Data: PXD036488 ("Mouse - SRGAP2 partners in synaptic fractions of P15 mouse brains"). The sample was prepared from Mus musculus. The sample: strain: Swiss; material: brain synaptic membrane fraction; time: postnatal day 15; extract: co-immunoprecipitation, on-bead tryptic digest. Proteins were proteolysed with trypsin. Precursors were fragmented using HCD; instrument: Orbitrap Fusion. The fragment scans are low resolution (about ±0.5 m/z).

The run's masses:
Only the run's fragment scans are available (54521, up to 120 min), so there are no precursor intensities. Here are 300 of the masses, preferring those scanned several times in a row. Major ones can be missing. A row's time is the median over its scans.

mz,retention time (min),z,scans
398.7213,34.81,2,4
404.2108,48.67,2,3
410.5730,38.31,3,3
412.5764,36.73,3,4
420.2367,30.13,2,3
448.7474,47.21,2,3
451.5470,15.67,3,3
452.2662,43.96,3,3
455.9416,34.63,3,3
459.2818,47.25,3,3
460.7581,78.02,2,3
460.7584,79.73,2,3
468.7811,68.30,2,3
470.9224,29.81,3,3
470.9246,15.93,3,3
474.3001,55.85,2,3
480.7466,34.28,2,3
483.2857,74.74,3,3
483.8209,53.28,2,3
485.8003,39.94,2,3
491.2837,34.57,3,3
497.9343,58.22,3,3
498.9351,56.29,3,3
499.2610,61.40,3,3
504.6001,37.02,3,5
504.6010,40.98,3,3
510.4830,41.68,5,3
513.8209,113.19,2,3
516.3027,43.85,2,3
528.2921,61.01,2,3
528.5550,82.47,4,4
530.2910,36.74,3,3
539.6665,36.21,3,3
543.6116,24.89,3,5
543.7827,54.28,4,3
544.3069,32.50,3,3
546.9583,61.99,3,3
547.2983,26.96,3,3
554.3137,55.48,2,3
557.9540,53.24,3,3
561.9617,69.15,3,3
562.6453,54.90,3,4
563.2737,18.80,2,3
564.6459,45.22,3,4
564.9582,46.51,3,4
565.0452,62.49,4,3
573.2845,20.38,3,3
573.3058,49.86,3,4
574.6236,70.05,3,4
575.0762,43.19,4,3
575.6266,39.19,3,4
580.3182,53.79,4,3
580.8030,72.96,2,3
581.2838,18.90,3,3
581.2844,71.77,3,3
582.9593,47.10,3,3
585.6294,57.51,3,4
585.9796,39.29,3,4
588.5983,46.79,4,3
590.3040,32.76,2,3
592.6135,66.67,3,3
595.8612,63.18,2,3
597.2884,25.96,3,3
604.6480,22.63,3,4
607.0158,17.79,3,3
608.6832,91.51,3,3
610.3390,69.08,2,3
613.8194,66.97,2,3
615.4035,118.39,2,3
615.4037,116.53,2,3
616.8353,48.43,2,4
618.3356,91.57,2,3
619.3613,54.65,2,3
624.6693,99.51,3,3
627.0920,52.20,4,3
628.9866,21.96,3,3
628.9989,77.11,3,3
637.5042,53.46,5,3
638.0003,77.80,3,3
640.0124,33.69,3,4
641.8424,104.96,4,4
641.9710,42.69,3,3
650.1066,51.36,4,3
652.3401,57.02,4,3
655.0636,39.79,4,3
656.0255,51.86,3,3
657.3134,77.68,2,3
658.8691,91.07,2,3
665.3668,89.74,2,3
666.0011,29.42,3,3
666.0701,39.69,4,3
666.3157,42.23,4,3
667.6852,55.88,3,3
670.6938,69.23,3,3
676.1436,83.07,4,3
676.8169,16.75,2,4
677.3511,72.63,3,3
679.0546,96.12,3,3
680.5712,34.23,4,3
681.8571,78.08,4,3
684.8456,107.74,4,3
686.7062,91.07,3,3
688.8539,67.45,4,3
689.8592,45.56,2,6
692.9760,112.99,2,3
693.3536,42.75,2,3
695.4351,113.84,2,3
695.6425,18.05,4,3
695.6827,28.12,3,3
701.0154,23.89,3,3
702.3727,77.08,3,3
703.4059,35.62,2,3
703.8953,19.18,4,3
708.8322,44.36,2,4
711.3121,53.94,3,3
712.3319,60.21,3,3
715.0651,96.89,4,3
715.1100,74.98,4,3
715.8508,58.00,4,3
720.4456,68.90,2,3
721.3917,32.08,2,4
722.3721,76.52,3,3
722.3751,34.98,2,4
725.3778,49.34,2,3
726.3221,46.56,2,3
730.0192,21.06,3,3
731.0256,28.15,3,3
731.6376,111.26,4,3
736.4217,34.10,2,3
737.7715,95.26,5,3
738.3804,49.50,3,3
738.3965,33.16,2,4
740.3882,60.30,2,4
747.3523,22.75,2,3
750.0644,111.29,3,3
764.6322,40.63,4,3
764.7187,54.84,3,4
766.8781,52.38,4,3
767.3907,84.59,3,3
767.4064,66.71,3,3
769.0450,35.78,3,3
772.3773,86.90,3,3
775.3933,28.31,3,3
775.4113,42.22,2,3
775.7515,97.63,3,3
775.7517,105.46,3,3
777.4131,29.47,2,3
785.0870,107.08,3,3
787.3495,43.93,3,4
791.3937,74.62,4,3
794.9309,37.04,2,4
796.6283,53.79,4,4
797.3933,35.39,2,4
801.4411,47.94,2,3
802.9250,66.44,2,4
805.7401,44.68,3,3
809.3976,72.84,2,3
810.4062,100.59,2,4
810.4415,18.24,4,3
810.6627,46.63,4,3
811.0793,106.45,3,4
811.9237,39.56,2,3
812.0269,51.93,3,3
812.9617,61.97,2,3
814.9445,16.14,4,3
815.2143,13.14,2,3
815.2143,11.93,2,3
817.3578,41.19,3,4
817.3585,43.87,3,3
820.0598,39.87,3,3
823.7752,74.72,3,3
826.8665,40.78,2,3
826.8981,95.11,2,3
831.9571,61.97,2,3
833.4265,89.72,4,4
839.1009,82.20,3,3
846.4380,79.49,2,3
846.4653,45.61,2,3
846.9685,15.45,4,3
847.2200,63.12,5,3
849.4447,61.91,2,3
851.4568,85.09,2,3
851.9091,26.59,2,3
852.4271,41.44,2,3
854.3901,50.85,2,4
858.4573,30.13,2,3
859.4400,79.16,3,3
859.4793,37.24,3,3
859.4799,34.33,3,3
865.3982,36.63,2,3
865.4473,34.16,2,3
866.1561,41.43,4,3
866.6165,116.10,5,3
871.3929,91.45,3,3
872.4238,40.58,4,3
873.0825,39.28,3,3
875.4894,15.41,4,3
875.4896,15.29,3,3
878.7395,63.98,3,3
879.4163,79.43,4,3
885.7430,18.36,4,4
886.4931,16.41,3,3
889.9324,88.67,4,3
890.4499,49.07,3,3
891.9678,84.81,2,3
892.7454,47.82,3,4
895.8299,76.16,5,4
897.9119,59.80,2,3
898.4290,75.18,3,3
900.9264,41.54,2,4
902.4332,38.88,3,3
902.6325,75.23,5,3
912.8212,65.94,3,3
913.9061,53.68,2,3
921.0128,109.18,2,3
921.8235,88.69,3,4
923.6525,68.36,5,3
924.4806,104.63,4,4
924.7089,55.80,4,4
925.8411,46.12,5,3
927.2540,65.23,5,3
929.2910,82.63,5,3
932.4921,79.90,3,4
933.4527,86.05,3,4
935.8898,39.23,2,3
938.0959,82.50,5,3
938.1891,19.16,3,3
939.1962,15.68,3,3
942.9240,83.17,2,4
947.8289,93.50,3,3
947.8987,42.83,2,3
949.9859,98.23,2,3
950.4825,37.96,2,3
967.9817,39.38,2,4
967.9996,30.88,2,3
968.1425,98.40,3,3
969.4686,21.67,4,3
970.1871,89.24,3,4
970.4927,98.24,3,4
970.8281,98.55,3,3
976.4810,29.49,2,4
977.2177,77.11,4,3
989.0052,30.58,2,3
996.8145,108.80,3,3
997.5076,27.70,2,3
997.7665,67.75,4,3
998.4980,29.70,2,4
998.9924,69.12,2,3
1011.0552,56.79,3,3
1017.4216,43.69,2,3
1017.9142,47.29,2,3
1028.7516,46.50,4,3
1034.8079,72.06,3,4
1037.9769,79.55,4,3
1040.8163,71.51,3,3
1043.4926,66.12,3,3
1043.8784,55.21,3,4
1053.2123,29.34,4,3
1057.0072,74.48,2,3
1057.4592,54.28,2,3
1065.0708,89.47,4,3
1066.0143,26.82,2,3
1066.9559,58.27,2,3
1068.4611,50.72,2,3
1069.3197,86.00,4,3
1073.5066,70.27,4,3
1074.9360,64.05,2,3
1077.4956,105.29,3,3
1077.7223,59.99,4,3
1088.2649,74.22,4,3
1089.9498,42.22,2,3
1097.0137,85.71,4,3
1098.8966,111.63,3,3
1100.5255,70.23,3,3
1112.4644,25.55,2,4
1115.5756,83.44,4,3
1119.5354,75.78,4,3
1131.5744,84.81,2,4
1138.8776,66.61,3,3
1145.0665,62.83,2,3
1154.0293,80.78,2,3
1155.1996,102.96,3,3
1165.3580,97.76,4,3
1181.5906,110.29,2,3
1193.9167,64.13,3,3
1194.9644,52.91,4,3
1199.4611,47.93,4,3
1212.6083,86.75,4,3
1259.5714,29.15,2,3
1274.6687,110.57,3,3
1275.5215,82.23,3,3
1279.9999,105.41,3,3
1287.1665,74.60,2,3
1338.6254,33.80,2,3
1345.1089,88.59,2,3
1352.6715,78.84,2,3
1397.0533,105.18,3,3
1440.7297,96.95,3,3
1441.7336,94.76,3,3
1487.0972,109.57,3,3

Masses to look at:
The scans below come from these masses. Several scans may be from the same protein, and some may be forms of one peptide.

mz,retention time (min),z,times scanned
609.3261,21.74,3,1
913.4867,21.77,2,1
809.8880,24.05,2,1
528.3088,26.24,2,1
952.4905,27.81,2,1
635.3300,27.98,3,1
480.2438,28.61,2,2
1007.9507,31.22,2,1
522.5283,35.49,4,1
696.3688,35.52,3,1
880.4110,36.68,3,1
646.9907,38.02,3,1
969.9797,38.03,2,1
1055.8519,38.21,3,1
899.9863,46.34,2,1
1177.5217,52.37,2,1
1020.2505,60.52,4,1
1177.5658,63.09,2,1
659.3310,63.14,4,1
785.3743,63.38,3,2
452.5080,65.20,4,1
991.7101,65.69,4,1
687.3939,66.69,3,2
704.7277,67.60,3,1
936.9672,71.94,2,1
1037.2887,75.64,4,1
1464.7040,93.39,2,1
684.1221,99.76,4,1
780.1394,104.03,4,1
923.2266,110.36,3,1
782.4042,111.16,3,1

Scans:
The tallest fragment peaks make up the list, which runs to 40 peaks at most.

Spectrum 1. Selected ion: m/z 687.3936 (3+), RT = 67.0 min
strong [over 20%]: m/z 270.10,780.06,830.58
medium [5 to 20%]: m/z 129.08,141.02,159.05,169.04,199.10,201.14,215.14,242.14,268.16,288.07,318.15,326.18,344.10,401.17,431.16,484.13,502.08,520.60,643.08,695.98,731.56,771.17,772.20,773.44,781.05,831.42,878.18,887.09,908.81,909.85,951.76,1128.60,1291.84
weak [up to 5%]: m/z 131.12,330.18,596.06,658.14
Ranked matches:
#1 KDNILRLWSYLQELLR, probability 0.65
#2 other, probability 0.35
Peak annotations: {"imm. W": 159.05, "y3++": 201.14, "y2-H2O": 270.10, "y2": 288.07, "a3": 330.18, "y3": 401.17, "b8++": 520.60, "b13++": 830.58, "b14-H2O++": 878.18, "b14++": 887.09}

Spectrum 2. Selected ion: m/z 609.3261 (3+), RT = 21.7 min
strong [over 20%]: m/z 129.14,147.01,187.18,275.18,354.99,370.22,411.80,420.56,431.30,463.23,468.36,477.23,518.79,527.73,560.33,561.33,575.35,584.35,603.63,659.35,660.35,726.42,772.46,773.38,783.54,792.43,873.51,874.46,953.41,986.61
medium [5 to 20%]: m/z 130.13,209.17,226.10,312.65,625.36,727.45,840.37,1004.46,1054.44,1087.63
Ranked matches:
#1 NKEDHDTLTLVEGVKK, probability 0.99
Peak annotations: {"y1-H2O": 129.14, "y1": 147.01, "b2-NH3": 226.10, "y2": 275.18, "b5++": 312.65, "b6++": 370.22, "b7++": 420.56, "y4": 431.30, "b8-H2O++": 468.36, "b8++": 477.23, "b9-H2O++": 518.79, "b9++": 527.73, "y5": 560.33, "y5 iso1": 561.33, "b10-H2O++": 575.35, "b10++": 584.35, "p-H2O+++": 603.63, "y6": 659.35, "y6 iso1": 660.35, "y7": 772.46, "y7 iso1": 773.38, "y14++": 792.43, "b7 or b15++": 840.37, "y8": 873.51, "y8 iso1": 874.46, "b8": 953.41, "y9": 986.61, "b9": 1054.44, "y10": 1087.63}

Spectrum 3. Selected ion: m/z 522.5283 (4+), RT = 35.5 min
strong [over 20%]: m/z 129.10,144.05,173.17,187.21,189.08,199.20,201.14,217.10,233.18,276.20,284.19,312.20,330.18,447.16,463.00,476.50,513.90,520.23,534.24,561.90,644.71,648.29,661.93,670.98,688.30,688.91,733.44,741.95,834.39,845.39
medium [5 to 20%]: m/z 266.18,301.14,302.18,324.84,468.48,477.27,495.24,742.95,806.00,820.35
Ranked matches:
#1 DTLFKPLHSTLSVNSYHK, probability 0.99
Peak annotations: {"y1-H2O": 129.10, "a2": 189.08, "b2": 217.10, "y2-H2O": 266.18, "y2": 284.19, "a3": 302.18, "b3-H2O": 312.20, "y5++": 324.84, "b3": 330.18, "y3": 447.16, "y13+++": 495.24, "b9++": 520.23, "y4": 534.24, "y5": 648.29, "b12++": 670.98, "y13++": 741.95, "y14++": 806.00, "y7": 834.39}

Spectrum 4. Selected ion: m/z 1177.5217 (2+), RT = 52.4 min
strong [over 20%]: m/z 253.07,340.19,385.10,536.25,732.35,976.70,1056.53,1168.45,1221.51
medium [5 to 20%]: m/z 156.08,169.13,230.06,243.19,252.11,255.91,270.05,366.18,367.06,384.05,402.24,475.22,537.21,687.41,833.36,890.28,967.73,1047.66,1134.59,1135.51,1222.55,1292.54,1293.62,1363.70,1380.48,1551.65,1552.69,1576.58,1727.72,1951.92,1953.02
Ranked matches:
#1 LEPASESSDTDEEMTPVPVSPH, probability 0.90
Peak annotations: {"y1": 156.08, "b2": 243.19, "y2": 253.07, "b3 or y3": 340.19, "y5": 536.25, "y5 iso1": 537.21, "y7": 732.35, "y8": 833.36, "y20-H2O++": 1047.66, "y20++": 1056.53, "p-H2O++": 1168.45, "y11": 1222.55, "y16": 1727.72}

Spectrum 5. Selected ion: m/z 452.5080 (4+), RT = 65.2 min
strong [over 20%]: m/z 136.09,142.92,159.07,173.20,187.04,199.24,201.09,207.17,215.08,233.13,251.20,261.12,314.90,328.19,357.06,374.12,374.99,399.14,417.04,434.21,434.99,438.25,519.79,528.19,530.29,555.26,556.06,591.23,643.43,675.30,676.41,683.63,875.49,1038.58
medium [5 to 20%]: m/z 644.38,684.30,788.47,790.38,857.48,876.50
Ranked matches:
#1 VDIIADAAYSIFKRPK, probability 0.99
Peak annotations: {"imm. Y": 136.09, "a2": 187.04, "b2": 215.08, "b3": 328.19, "y7++": 438.25, "y8++": 519.79, "y4": 528.19, "y9++": 555.26, "y10++": 591.23, "y5": 675.30, "y5 iso1": 676.41, "y12++": 683.63, "y6": 788.47, "y7-H2O": 857.48, "y7": 875.49, "y7 iso1": 876.50, "y8": 1038.58}

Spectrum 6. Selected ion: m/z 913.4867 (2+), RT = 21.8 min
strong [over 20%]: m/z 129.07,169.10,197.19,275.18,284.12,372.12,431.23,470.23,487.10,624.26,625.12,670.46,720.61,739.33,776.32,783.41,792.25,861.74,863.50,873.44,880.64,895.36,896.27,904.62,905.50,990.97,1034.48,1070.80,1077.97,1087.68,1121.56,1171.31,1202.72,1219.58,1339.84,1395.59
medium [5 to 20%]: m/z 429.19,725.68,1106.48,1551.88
Same neutral mass as scan 2, at another charge and at about the same time. The peaks in common include that scan's y2, y4, y8, y10 and y14++.
Ranked matches:
#1 NKEDHDTLTLVEGVKK, probability 0.99
Peak annotations: {"y1-H2O": 129.07, "y2": 275.18, "b3": 372.12, "y4": 431.23, "b4-NH3": 470.23, "b4": 487.10, "b5": 624.26, "y12++": 670.46, "b6": 739.33, "b14++": 776.32, "y14-H2O++": 783.41, "y14++": 792.25, "y8": 873.44, "p-H2O++": 904.62, "y10": 1087.68, "y11": 1202.72, "y12": 1339.84, "b12": 1395.59, "b14": 1551.88}

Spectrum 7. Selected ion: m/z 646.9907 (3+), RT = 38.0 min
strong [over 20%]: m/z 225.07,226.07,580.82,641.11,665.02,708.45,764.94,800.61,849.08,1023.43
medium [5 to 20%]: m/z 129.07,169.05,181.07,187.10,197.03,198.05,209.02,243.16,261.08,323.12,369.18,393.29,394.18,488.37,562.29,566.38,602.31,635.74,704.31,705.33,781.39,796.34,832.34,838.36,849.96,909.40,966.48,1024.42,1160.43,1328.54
Ranked matches:
#1 QNPALSPAHGGAGPTFNFR, probability 0.99
Peak annotations: {"b2-H2O": 225.07, "b2-NH3": 226.07, "b2": 243.16, "b3-NH3": 323.12, "b4-H2O": 393.29, "b4-NH3": 394.18, "y17+++ or y4-NH3": 566.38, "y11++": 580.82, "p-H2O+++": 641.11, "y13++": 665.02, "b7 or y14++": 708.45, "y15++": 764.94, "y6": 781.39, "y16++ or b17-H2O++": 800.61, "y7": 838.36, "y17++": 849.08, "y8": 909.40, "y9": 966.48, "y10": 1023.43, "y10 iso1": 1024.42, "y11": 1160.43, "y13": 1328.54}

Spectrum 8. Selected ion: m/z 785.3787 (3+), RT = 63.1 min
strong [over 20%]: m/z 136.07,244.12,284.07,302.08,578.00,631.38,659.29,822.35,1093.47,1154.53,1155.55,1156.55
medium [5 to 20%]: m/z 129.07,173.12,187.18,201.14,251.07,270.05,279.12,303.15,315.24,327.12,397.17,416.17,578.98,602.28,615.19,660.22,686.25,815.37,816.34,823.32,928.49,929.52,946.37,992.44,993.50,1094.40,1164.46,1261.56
Ranked matches:
#1 YDTVLKDEEPGDGLYGWTAPK, probability 0.99
Peak annotations: {"y1-H2O": 129.07, "imm. Y": 136.07, "y2": 244.12, "a2": 251.07, "b2": 279.12, "y5++": 302.08, "y3": 315.24, "y4": 416.17, "y5": 602.28, "b11-H2O++": 615.19, "y12++": 631.38, "y6": 659.29, "y6 iso1": 660.22, "y7": 822.35, "y7 iso1": 823.32, "b8-H2O": 946.37, "y9": 992.44, "y9 iso1": 993.50, "b9": 1093.47, "b9 iso1": 1094.40, "y11": 1164.46, "y12": 1261.56}

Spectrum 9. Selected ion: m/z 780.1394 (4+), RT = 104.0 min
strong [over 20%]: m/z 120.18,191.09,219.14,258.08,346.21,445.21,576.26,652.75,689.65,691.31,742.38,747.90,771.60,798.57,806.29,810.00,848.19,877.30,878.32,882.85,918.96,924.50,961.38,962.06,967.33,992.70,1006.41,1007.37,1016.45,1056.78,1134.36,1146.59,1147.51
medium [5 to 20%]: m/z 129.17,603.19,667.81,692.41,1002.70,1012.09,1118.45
Ranked matches:
#1 AFEDELRGLDAHLKQIFQEADDMVAQK, probability 0.99
Peak annotations: {"imm. F": 120.18, "a2": 191.09, "b2": 219.14, "y2-NH3": 258.08, "y3": 346.21, "y4": 445.21, "y5": 576.26, "y6": 691.31, "y6 iso1": 692.41, "b19+++": 747.90, "b20+++": 771.60, "b14++": 798.57, "y7": 806.29, "b21+++": 810.00, "b22+++": 848.19, "y8": 877.30, "y8 iso1": 878.32, "y15++": 882.85, "b16++": 918.96, "y25+++": 967.33, "b17++": 992.70, "y9": 1006.41, "y9 iso1": 1007.37, "y26+++": 1016.45, "b18++": 1056.78, "a10": 1118.45, "y10": 1134.36, "b10": 1146.59, "b10 iso1": 1147.51}

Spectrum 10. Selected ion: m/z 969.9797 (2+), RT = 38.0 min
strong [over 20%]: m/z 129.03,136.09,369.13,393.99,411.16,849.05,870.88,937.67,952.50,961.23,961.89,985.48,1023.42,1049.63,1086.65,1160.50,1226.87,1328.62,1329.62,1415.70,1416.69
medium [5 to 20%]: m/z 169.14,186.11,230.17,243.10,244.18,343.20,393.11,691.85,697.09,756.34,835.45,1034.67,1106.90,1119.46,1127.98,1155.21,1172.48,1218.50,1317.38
Same neutral mass as scan 7, in a different charge state and at about the same time. The peaks in common include that scan's b2, y10, y11, y13 and y17++.
Ranked matches:
#1 QNPALSPAHGGAGPTFNFR, probability 0.90
Peak annotations: {"b2": 243.10, "b4-H2O": 393.11, "b4": 411.16, "y17++": 849.05, "p-H2O++": 961.23, "p-NH3++": 961.89, "y10": 1023.42, "y11": 1160.50, "y13": 1328.62, "y13 iso1": 1329.62, "y14": 1415.70, "y14 iso1": 1416.69}

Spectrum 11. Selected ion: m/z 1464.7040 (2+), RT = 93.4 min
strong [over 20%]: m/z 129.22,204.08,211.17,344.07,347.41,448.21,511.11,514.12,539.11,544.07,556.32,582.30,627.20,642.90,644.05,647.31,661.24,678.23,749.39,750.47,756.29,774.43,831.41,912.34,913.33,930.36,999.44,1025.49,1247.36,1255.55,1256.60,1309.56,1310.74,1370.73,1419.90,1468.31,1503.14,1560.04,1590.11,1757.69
Ranked matches:
#1 LGISGQAFGVGALEEEDDDIYATETLSK, probability 0.99
Peak annotations: {"y1-H2O": 129.22, "y3": 347.41, "y4": 448.21, "b6-NH3": 539.11, "b6": 556.32, "b7": 627.20, "y6-NH3": 661.24, "y6": 678.23, "y7": 749.39, "b8-H2O": 756.29, "b8": 774.43, "b9": 831.41, "y8": 912.34, "y8 iso1": 913.33, "b10": 930.36, "y9": 1025.49, "y11": 1255.55, "y11 iso1": 1256.60, "y12": 1370.73, "y15": 1757.69}

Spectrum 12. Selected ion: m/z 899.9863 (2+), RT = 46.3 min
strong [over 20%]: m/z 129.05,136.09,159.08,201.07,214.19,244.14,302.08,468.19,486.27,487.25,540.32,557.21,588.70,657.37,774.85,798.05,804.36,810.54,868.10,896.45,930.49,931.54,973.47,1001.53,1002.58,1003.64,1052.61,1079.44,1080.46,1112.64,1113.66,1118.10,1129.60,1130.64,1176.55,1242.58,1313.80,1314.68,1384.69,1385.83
Ranked matches:
#1 AETLAALQAANEELRAK, probability 0.99
Peak annotations: {"y1-H2O": 129.05, "b2": 201.07, "b3": 302.08, "b5-H2O": 468.19, "b5": 486.27, "b6": 557.21, "y12++": 657.37, "y8": 930.49, "y9": 1001.53, "y10-NH3": 1112.64, "y10": 1129.60, "y10 iso1": 1130.64, "y11": 1242.58, "y12": 1313.80, "y12 iso1": 1314.68, "y13": 1384.69, "y13 iso1": 1385.83}

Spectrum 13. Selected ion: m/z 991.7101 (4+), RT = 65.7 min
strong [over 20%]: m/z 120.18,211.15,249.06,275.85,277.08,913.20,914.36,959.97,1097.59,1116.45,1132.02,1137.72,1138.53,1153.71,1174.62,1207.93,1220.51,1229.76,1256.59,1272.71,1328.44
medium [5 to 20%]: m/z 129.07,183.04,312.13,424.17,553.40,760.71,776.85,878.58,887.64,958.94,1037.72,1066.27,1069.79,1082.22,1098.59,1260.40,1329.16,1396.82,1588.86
Ranked matches: no reliable match

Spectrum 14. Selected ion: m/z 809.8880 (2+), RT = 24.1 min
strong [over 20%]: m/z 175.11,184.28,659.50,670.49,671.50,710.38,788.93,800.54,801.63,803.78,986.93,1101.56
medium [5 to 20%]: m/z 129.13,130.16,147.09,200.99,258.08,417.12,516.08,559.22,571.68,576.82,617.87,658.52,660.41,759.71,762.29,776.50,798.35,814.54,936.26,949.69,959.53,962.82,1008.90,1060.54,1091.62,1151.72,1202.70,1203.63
Ranked matches:
#1 AAMRETWLNENQR, probability 0.95
Peak annotations: {"y1": 175.11, "b5": 559.22, "y7 or b8": 959.53, "y8": 1060.54, "b10": 1202.70}

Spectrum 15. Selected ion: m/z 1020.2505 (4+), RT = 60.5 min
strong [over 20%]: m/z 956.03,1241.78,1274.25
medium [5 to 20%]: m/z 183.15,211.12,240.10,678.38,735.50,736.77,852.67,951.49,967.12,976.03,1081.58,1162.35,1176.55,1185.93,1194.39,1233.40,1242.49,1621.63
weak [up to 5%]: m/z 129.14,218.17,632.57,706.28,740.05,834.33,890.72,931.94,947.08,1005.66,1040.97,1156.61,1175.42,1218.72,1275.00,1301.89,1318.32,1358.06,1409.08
Ranked matches:
#1 GSLPPAALEPQTTVIHNPVDGIKESSDSTNTTIEDEDAK isolated at M+1, probability 0.75
#2 GSLPPAALEPQTTVIHNPVDGIKESSDSTN(+0.98)TTIEDEDAK, probability 0.10
#3 other, probability 0.15
Peak annotations, assuming the first: {"y1-H2O": 129.14, "y2": 218.17, "b3-H2O": 240.10, "y6": 706.28, "y30+++ or b32-NH3+++": 1081.58, "y33+++": 1185.93, "y35+++": 1241.78, "y36+++": 1274.25, "y24++": 1301.89, "y25++": 1358.06}

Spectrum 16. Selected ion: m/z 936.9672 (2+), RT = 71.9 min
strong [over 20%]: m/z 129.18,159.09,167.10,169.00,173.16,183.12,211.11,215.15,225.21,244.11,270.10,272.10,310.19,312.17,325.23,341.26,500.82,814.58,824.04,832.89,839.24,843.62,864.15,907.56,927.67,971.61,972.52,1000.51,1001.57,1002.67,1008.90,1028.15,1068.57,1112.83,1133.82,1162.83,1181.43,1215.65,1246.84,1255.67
Ranked matches: not identified

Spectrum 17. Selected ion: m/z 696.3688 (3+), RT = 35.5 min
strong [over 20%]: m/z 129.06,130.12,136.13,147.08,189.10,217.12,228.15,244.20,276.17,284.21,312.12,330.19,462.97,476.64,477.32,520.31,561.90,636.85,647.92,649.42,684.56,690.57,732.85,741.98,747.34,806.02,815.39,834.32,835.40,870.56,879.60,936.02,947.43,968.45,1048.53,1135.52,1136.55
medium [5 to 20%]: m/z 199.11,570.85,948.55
Same neutral mass as scan 3, in a different charge state and at about the same time. Recurring here: that scan's b2, b3, b9++, y2, y7, y13++ and y14++.
Ranked matches:
#1 DTLFKPLHSTLSVNSYHK, probability 0.99
Peak annotations: {"y1-H2O": 129.06, "imm. Y": 136.13, "y1": 147.08, "a2": 189.10, "b2-H2O": 199.11, "b2": 217.12, "y2": 284.21, "b3-H2O": 312.12, "b3": 330.19, "y12+++": 462.97, "b8++": 476.64, "b9++": 520.31, "b10-H2O++": 561.90, "b10++": 570.85, "y11++": 636.85, "b17+++": 647.92, "p-H2O+++": 690.57, "y13++": 741.98, "y6": 747.34, "y14++": 806.02, "b7": 815.39, "y7": 834.32, "y7 iso1": 835.40, "y15-H2O++": 870.56, "y15++": 879.60, "y16++": 936.02, "y8": 947.43, "y8 iso1": 948.55, "y9": 1048.53, "y10": 1135.52, "y10 iso1": 1136.55}

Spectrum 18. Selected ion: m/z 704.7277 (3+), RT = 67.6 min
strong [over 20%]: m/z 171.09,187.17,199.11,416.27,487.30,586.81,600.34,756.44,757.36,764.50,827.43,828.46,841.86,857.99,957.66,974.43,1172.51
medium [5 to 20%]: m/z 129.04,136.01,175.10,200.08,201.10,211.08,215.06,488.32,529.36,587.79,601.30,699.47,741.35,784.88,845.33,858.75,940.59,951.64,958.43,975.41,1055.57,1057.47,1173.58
Ranked matches:
#1 VVESTKDLGQDLAGVIAIQR, probability 0.99
Peak annotations: {"a2": 171.09, "y1": 175.10, "b2": 199.11, "y3": 416.27, "y4": 487.30, "y4 iso1": 488.32, "b10++": 529.36, "b11++": 586.81, "y5": 600.34, "y5 iso1": 601.30, "y6": 699.47, "b7-H2O": 741.35, "y7": 756.44, "y7 iso1": 757.36, "y8": 827.43, "y8 iso1": 828.46, "y9": 940.59, "y18++": 957.66, "y10": 1055.57, "b10": 1057.47, "b11": 1172.51, "b11 iso1": 1173.58}

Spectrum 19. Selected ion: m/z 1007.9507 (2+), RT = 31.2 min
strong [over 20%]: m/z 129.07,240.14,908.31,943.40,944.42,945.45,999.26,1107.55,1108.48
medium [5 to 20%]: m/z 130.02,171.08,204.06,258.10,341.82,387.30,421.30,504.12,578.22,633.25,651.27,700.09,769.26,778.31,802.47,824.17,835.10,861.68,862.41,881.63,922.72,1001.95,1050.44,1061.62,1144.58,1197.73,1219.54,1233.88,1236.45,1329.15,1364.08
Ranked matches:
#1 (+42.01)-SQYTEKEPSVMDQESSK, probability 0.99
Peak annotations: {"y1-H2O": 129.07, "b2-H2O": 240.14, "b2": 258.10, "b3": 421.30, "b4-H2O": 504.12, "y5": 578.22, "b5-H2O": 633.25, "b5": 651.27, "y7": 824.17, "b7": 908.31, "y16++": 943.40, "y10": 1107.55, "y11-NH3": 1219.54, "y11": 1236.45}

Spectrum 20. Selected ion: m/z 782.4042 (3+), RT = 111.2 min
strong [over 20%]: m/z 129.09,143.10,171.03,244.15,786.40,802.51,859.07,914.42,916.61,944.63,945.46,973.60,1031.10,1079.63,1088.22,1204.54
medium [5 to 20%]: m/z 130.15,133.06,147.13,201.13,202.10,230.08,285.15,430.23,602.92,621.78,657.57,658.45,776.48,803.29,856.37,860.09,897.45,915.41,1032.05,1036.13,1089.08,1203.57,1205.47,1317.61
Ranked matches:
#1 GINDGGDLPEELLRNLYESIK, probability 0.90
Peak annotations: {"y1-H2O": 129.09, "a2": 143.10, "y1": 147.13, "b2": 171.03, "b3": 285.15, "p-H2O+++": 776.48, "y13++": 802.51, "y14++": 859.07, "y15++": 916.61, "y16++": 944.63, "y17++": 973.60, "y18++": 1031.10, "y19++": 1088.22}

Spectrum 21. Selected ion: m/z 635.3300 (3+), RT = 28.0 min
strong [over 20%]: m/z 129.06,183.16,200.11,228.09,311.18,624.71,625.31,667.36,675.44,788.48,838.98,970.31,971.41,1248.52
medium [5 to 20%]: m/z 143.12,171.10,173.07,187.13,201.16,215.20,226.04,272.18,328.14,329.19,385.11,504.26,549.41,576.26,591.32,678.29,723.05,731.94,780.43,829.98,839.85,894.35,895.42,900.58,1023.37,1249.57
Ranked matches:
#1 NLTLLTPKETDSSSNQR, probability 0.99
Peak annotations: {"a2": 200.11, "b2": 228.09, "b3-H2O": 311.18, "y4": 504.26, "y10++": 576.26, "y5": 591.32, "y11++": 624.71, "y12++": 675.44, "y6": 678.29, "y13-H2O++": 723.05, "y13++": 731.94, "y14++": 788.48, "y15-H2O++": 829.98, "y15++": 838.98, "y8": 894.35, "y16++": 895.42, "y9": 1023.37, "y11": 1248.52, "y11 iso1": 1249.57}

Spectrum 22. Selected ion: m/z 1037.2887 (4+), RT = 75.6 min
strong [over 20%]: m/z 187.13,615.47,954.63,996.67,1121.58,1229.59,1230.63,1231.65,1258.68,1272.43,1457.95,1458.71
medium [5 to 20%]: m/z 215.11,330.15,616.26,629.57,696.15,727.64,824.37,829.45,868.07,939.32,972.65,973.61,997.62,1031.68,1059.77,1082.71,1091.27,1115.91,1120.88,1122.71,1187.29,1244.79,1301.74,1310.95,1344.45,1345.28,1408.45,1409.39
Ranked matches: no peptide assigned

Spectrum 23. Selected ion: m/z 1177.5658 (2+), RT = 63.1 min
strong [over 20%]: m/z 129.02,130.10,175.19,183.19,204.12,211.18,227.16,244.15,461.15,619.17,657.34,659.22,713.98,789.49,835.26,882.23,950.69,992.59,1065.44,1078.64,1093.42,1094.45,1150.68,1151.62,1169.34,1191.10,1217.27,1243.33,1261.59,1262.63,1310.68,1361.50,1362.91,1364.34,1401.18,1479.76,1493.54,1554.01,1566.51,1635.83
The same neutral mass as scan 8, in a different charge state and at about the same time. Shared peaks include that scan's b9, y2, y6, y9 and y12.
Ranked matches:
#1 YDTVLKDEEPGDGLYGWTAPK, probability 0.90
Peak annotations: {"y1-H2O": 129.02, "y2-NH3": 227.16, "y2": 244.15, "b4-H2O": 461.15, "y6": 659.22, "b7": 835.26, "y16++": 882.23, "y9": 992.59, "a9": 1065.44, "b9": 1093.42, "y12": 1261.59, "y12 iso1": 1262.63}

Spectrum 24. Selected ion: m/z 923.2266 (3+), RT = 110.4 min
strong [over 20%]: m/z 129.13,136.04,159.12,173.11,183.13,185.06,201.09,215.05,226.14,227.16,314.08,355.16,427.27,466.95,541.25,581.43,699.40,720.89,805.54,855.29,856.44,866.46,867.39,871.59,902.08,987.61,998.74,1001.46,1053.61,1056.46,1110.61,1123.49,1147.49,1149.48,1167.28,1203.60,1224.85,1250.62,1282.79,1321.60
Ranked matches: no reliable match

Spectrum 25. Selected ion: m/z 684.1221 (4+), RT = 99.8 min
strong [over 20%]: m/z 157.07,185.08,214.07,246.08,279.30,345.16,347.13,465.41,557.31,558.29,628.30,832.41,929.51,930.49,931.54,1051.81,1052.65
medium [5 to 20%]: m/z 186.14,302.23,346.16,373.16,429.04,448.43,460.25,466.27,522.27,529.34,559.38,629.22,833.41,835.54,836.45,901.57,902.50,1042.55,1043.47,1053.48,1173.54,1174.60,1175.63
Ranked matches: none found

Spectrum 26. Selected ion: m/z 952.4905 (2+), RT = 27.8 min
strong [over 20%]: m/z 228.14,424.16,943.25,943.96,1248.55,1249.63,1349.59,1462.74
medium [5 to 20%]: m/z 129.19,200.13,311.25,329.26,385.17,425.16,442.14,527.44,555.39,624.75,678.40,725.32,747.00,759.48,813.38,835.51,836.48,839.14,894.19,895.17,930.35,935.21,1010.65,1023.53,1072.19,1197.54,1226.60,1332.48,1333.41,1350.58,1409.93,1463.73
Same neutral mass as scan 21, in a different charge state and at about the same time. The peaks in common include that scan's b2, y6, y8, y9, y11, y11++ and y15++.
Ranked matches:
#1 NLTLLTPKETDSSSNQR, probability 0.99
Peak annotations: {"a2": 200.13, "b2": 228.14, "b3-H2O": 311.25, "b3": 329.26, "b4-H2O": 424.16, "b4": 442.14, "a5": 527.44, "b5": 555.39, "y11++": 624.75, "y6": 678.40, "a7": 725.32, "y15++": 839.14, "y8": 894.19, "y8 iso1": 895.17, "p-H2O++": 943.25, "b9": 1010.65, "y9": 1023.53, "b11": 1226.60, "y11": 1248.55, "y11 iso1": 1249.63, "y12-NH3": 1332.48, "y12-NH3 iso1": 1333.41, "y12": 1349.59, "y12 iso1": 1350.58, "y13": 1462.74, "y13 iso1": 1463.73}

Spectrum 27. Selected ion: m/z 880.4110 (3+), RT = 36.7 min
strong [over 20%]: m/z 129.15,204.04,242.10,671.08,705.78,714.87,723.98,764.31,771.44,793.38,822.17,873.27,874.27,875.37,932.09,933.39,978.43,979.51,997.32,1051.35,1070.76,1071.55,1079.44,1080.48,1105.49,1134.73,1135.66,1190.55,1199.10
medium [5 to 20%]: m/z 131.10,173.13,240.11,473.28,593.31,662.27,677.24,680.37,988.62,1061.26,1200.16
Ranked matches:
#1 ATHSARLDSMDSSSITVDSGFNSPR isolated at M+1, probability 0.90
Peak annotations: {"b2": 173.13, "y4": 473.28, "b11++": 593.31, "y6": 677.24, "b13++": 680.37, "b14-H2O++": 714.87, "b14++": 723.98, "y7": 764.31, "b24+++ or b16-H2O++": 822.17, "p-H2O+++": 874.27, "y9": 978.43, "y9 iso1": 979.51, "b10": 1070.76, "y10": 1079.44, "y10 iso1": 1080.48}

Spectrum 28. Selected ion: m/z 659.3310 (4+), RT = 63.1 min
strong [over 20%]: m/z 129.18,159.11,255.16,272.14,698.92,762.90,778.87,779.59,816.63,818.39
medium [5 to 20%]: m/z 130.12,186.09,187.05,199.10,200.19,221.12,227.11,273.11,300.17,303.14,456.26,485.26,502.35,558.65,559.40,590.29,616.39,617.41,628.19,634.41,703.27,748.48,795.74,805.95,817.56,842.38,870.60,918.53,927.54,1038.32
Ranked matches:
#1 WIGAMEDQLRSDDLGKDLTTVNR isolated at M+1, probability 0.90
Peak annotations: {"imm. W": 159.11, "a2": 272.14, "b2": 300.17, "y9++": 502.35, "y5": 590.29, "y11++": 616.39, "y6": 703.27, "y21+++": 778.87, "y14++": 795.74, "y7": 818.39, "y18++": 1038.32}

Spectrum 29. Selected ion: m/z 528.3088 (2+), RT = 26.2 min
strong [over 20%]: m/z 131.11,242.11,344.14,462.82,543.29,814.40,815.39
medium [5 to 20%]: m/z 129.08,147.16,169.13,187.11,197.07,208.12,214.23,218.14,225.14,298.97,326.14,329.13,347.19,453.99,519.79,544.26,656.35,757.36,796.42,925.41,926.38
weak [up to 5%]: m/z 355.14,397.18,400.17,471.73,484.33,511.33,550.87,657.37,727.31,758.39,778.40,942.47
Ranked matches:
#1 LSQAEPLGIK, probability 0.35
#2 IQLEQTPVK, probability 0.15
#3 QILEQTPVK, probability 0.10
#4 other, probability 0.40
Peak annotations, assuming the first: {"y1-H2O": 129.08, "y1": 147.16, "y2-H2O": 242.11, "b3": 329.13, "b4": 400.17, "y9-H2O++": 462.82, "y9++": 471.73, "b5-H2O": 511.33, "y6": 656.35, "y6 iso1": 657.37, "y7": 727.31, "b8-H2O": 778.40, "b8": 796.42, "y9-NH3": 925.41, "y9-NH3 iso1": 926.38, "y9": 942.47}

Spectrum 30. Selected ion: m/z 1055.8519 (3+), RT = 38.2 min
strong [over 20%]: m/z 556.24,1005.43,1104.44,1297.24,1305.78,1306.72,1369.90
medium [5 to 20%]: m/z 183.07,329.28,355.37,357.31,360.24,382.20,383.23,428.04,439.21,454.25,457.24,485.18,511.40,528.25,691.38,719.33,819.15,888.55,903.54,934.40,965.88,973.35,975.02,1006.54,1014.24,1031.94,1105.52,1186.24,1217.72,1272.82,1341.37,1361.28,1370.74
Ranked matches:
#1 AGVEAGAPPGRAPDQEETNTLVANTSNSNGLK, probability 0.90
Peak annotations: {"y7++": 360.24, "b5": 428.04, "a6": 457.24, "b6": 485.18, "a7": 528.25, "b7": 556.24, "y7": 719.33, "y9": 934.40, "b20-H2O++": 965.88, "b20++": 975.02, "y10": 1005.43, "b21++": 1031.94, "y11": 1104.44, "y11 iso1": 1105.52, "y12": 1217.72, "y25++": 1305.78, "y26++": 1341.37, "y27++": 1369.90}

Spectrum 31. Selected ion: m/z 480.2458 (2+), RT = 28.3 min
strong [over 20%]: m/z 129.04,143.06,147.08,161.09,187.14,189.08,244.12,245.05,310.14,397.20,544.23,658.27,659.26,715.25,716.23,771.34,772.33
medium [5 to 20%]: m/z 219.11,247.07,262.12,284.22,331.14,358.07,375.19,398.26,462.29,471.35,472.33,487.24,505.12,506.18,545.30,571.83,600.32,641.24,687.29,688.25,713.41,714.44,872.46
Ranked matches:
#1 STINFSYK, probability 0.99
Peak annotations: {"y1-H2O": 129.04, "y1": 147.08, "a2": 161.09, "b2": 189.08, "b3-H2O": 284.22, "y2": 310.14, "y3": 397.20, "p-H2O++": 471.35, "y4": 544.23, "y4 iso1": 545.30, "y5-NH3": 641.24, "y5": 658.27, "y5 iso1": 659.26, "y6": 771.34, "y6 iso1": 772.33, "y7": 872.46}

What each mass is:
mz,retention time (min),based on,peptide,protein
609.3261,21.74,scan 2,NKEDHDTLTLVEGVKK,Stox2
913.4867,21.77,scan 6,NKEDHDTLTLVEGVKK,Stox2
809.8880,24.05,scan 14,AAMRETWLNENQR,Sptb
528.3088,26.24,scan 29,LSQAEPLGIK (only a guess),-
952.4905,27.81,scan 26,NLTLLTPKETDSSSNQR,Stox2
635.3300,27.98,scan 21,NLTLLTPKETDSSSNQR,Stox2
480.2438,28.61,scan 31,STINFSYK,Stox2
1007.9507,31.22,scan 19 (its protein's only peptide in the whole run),(+42.01)-SQYTEKEPSVMDQESSK,Pja2 (rests on one peptide)
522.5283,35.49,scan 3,DTLFKPLHSTLSVNSYHK,Stox2
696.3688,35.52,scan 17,DTLFKPLHSTLSVNSYHK,Stox2
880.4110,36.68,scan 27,ATHSARLDSMDSSSITVDSGFNSPR isolated at M+1,Stox2
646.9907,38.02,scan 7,QNPALSPAHGGAGPTFNFR,Stox2
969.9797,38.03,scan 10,QNPALSPAHGGAGPTFNFR,Stox2
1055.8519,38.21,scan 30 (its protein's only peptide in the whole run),AGVEAGAPPGRAPDQEETNTLVANTSNSNGLK,Slc30a1 (rests on one peptide)
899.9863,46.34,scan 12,AETLAALQAANEELRAK,Jakmip3
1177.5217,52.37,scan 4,LEPASESSDTDEEMTPVPVSPH,Tma16
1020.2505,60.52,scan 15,GSLPPAALEPQTTVIHNPVDGIKESSDSTNTTIEDEDAK isolated at M+1 (uncertain),Camk2b
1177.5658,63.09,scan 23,YDTVLKDEEPGDGLYGWTAPK,Gpatch1
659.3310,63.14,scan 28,WIGAMEDQLRSDDLGKDLTTVNR isolated at M+1,Sptb
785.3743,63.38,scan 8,YDTVLKDEEPGDGLYGWTAPK,Gpatch1
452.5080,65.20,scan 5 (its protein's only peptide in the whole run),VDIIADAAYSIFKRPK,Hsdl2 (rests on one peptide)
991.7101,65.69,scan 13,unknown,-
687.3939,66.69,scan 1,KDNILRLWSYLQELLR (uncertain),"Sptb, if the peptide is right"
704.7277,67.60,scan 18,VVESTKDLGQDLAGVIAIQR,Sptb
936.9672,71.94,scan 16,unknown,-
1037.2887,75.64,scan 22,unknown,-
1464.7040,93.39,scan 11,LGISGQAFGVGALEEEDDDIYATETLSK,Gpatch1
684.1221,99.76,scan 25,unknown,-
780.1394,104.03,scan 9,AFEDELRGLDAHLKQIFQEADDMVAQK,Sptb
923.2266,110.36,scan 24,unknown,-
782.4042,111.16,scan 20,GINDGGDLPEELLRNLYESIK,Cyth1

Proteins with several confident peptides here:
- Scans 2, 3, 6, 7, 10, 17, 21, 26, 27 and 31: 6 peptides of Storkhead-box protein 2 (Stox2, Q499E5). These scans cover residues 242-249, 620-635, 701-718, 821-862 and 881-899 of its 926 residues.
- Scans 8, 11 and 23: 2 peptides of G patch domain-containing protein 1 (Gpatch1, Q9DBM1). These scans cover residues 280-328 of its 930 residues.
- Scans 9, 14, 18 and 28: 4 peptides of Spectrin beta chain, erythrocytic (Sptb, P15508). These scans cover residues 423-435, 673-699, 968-987 and 1386-1408 of its 2128 residues. Scan 1 may belong here too.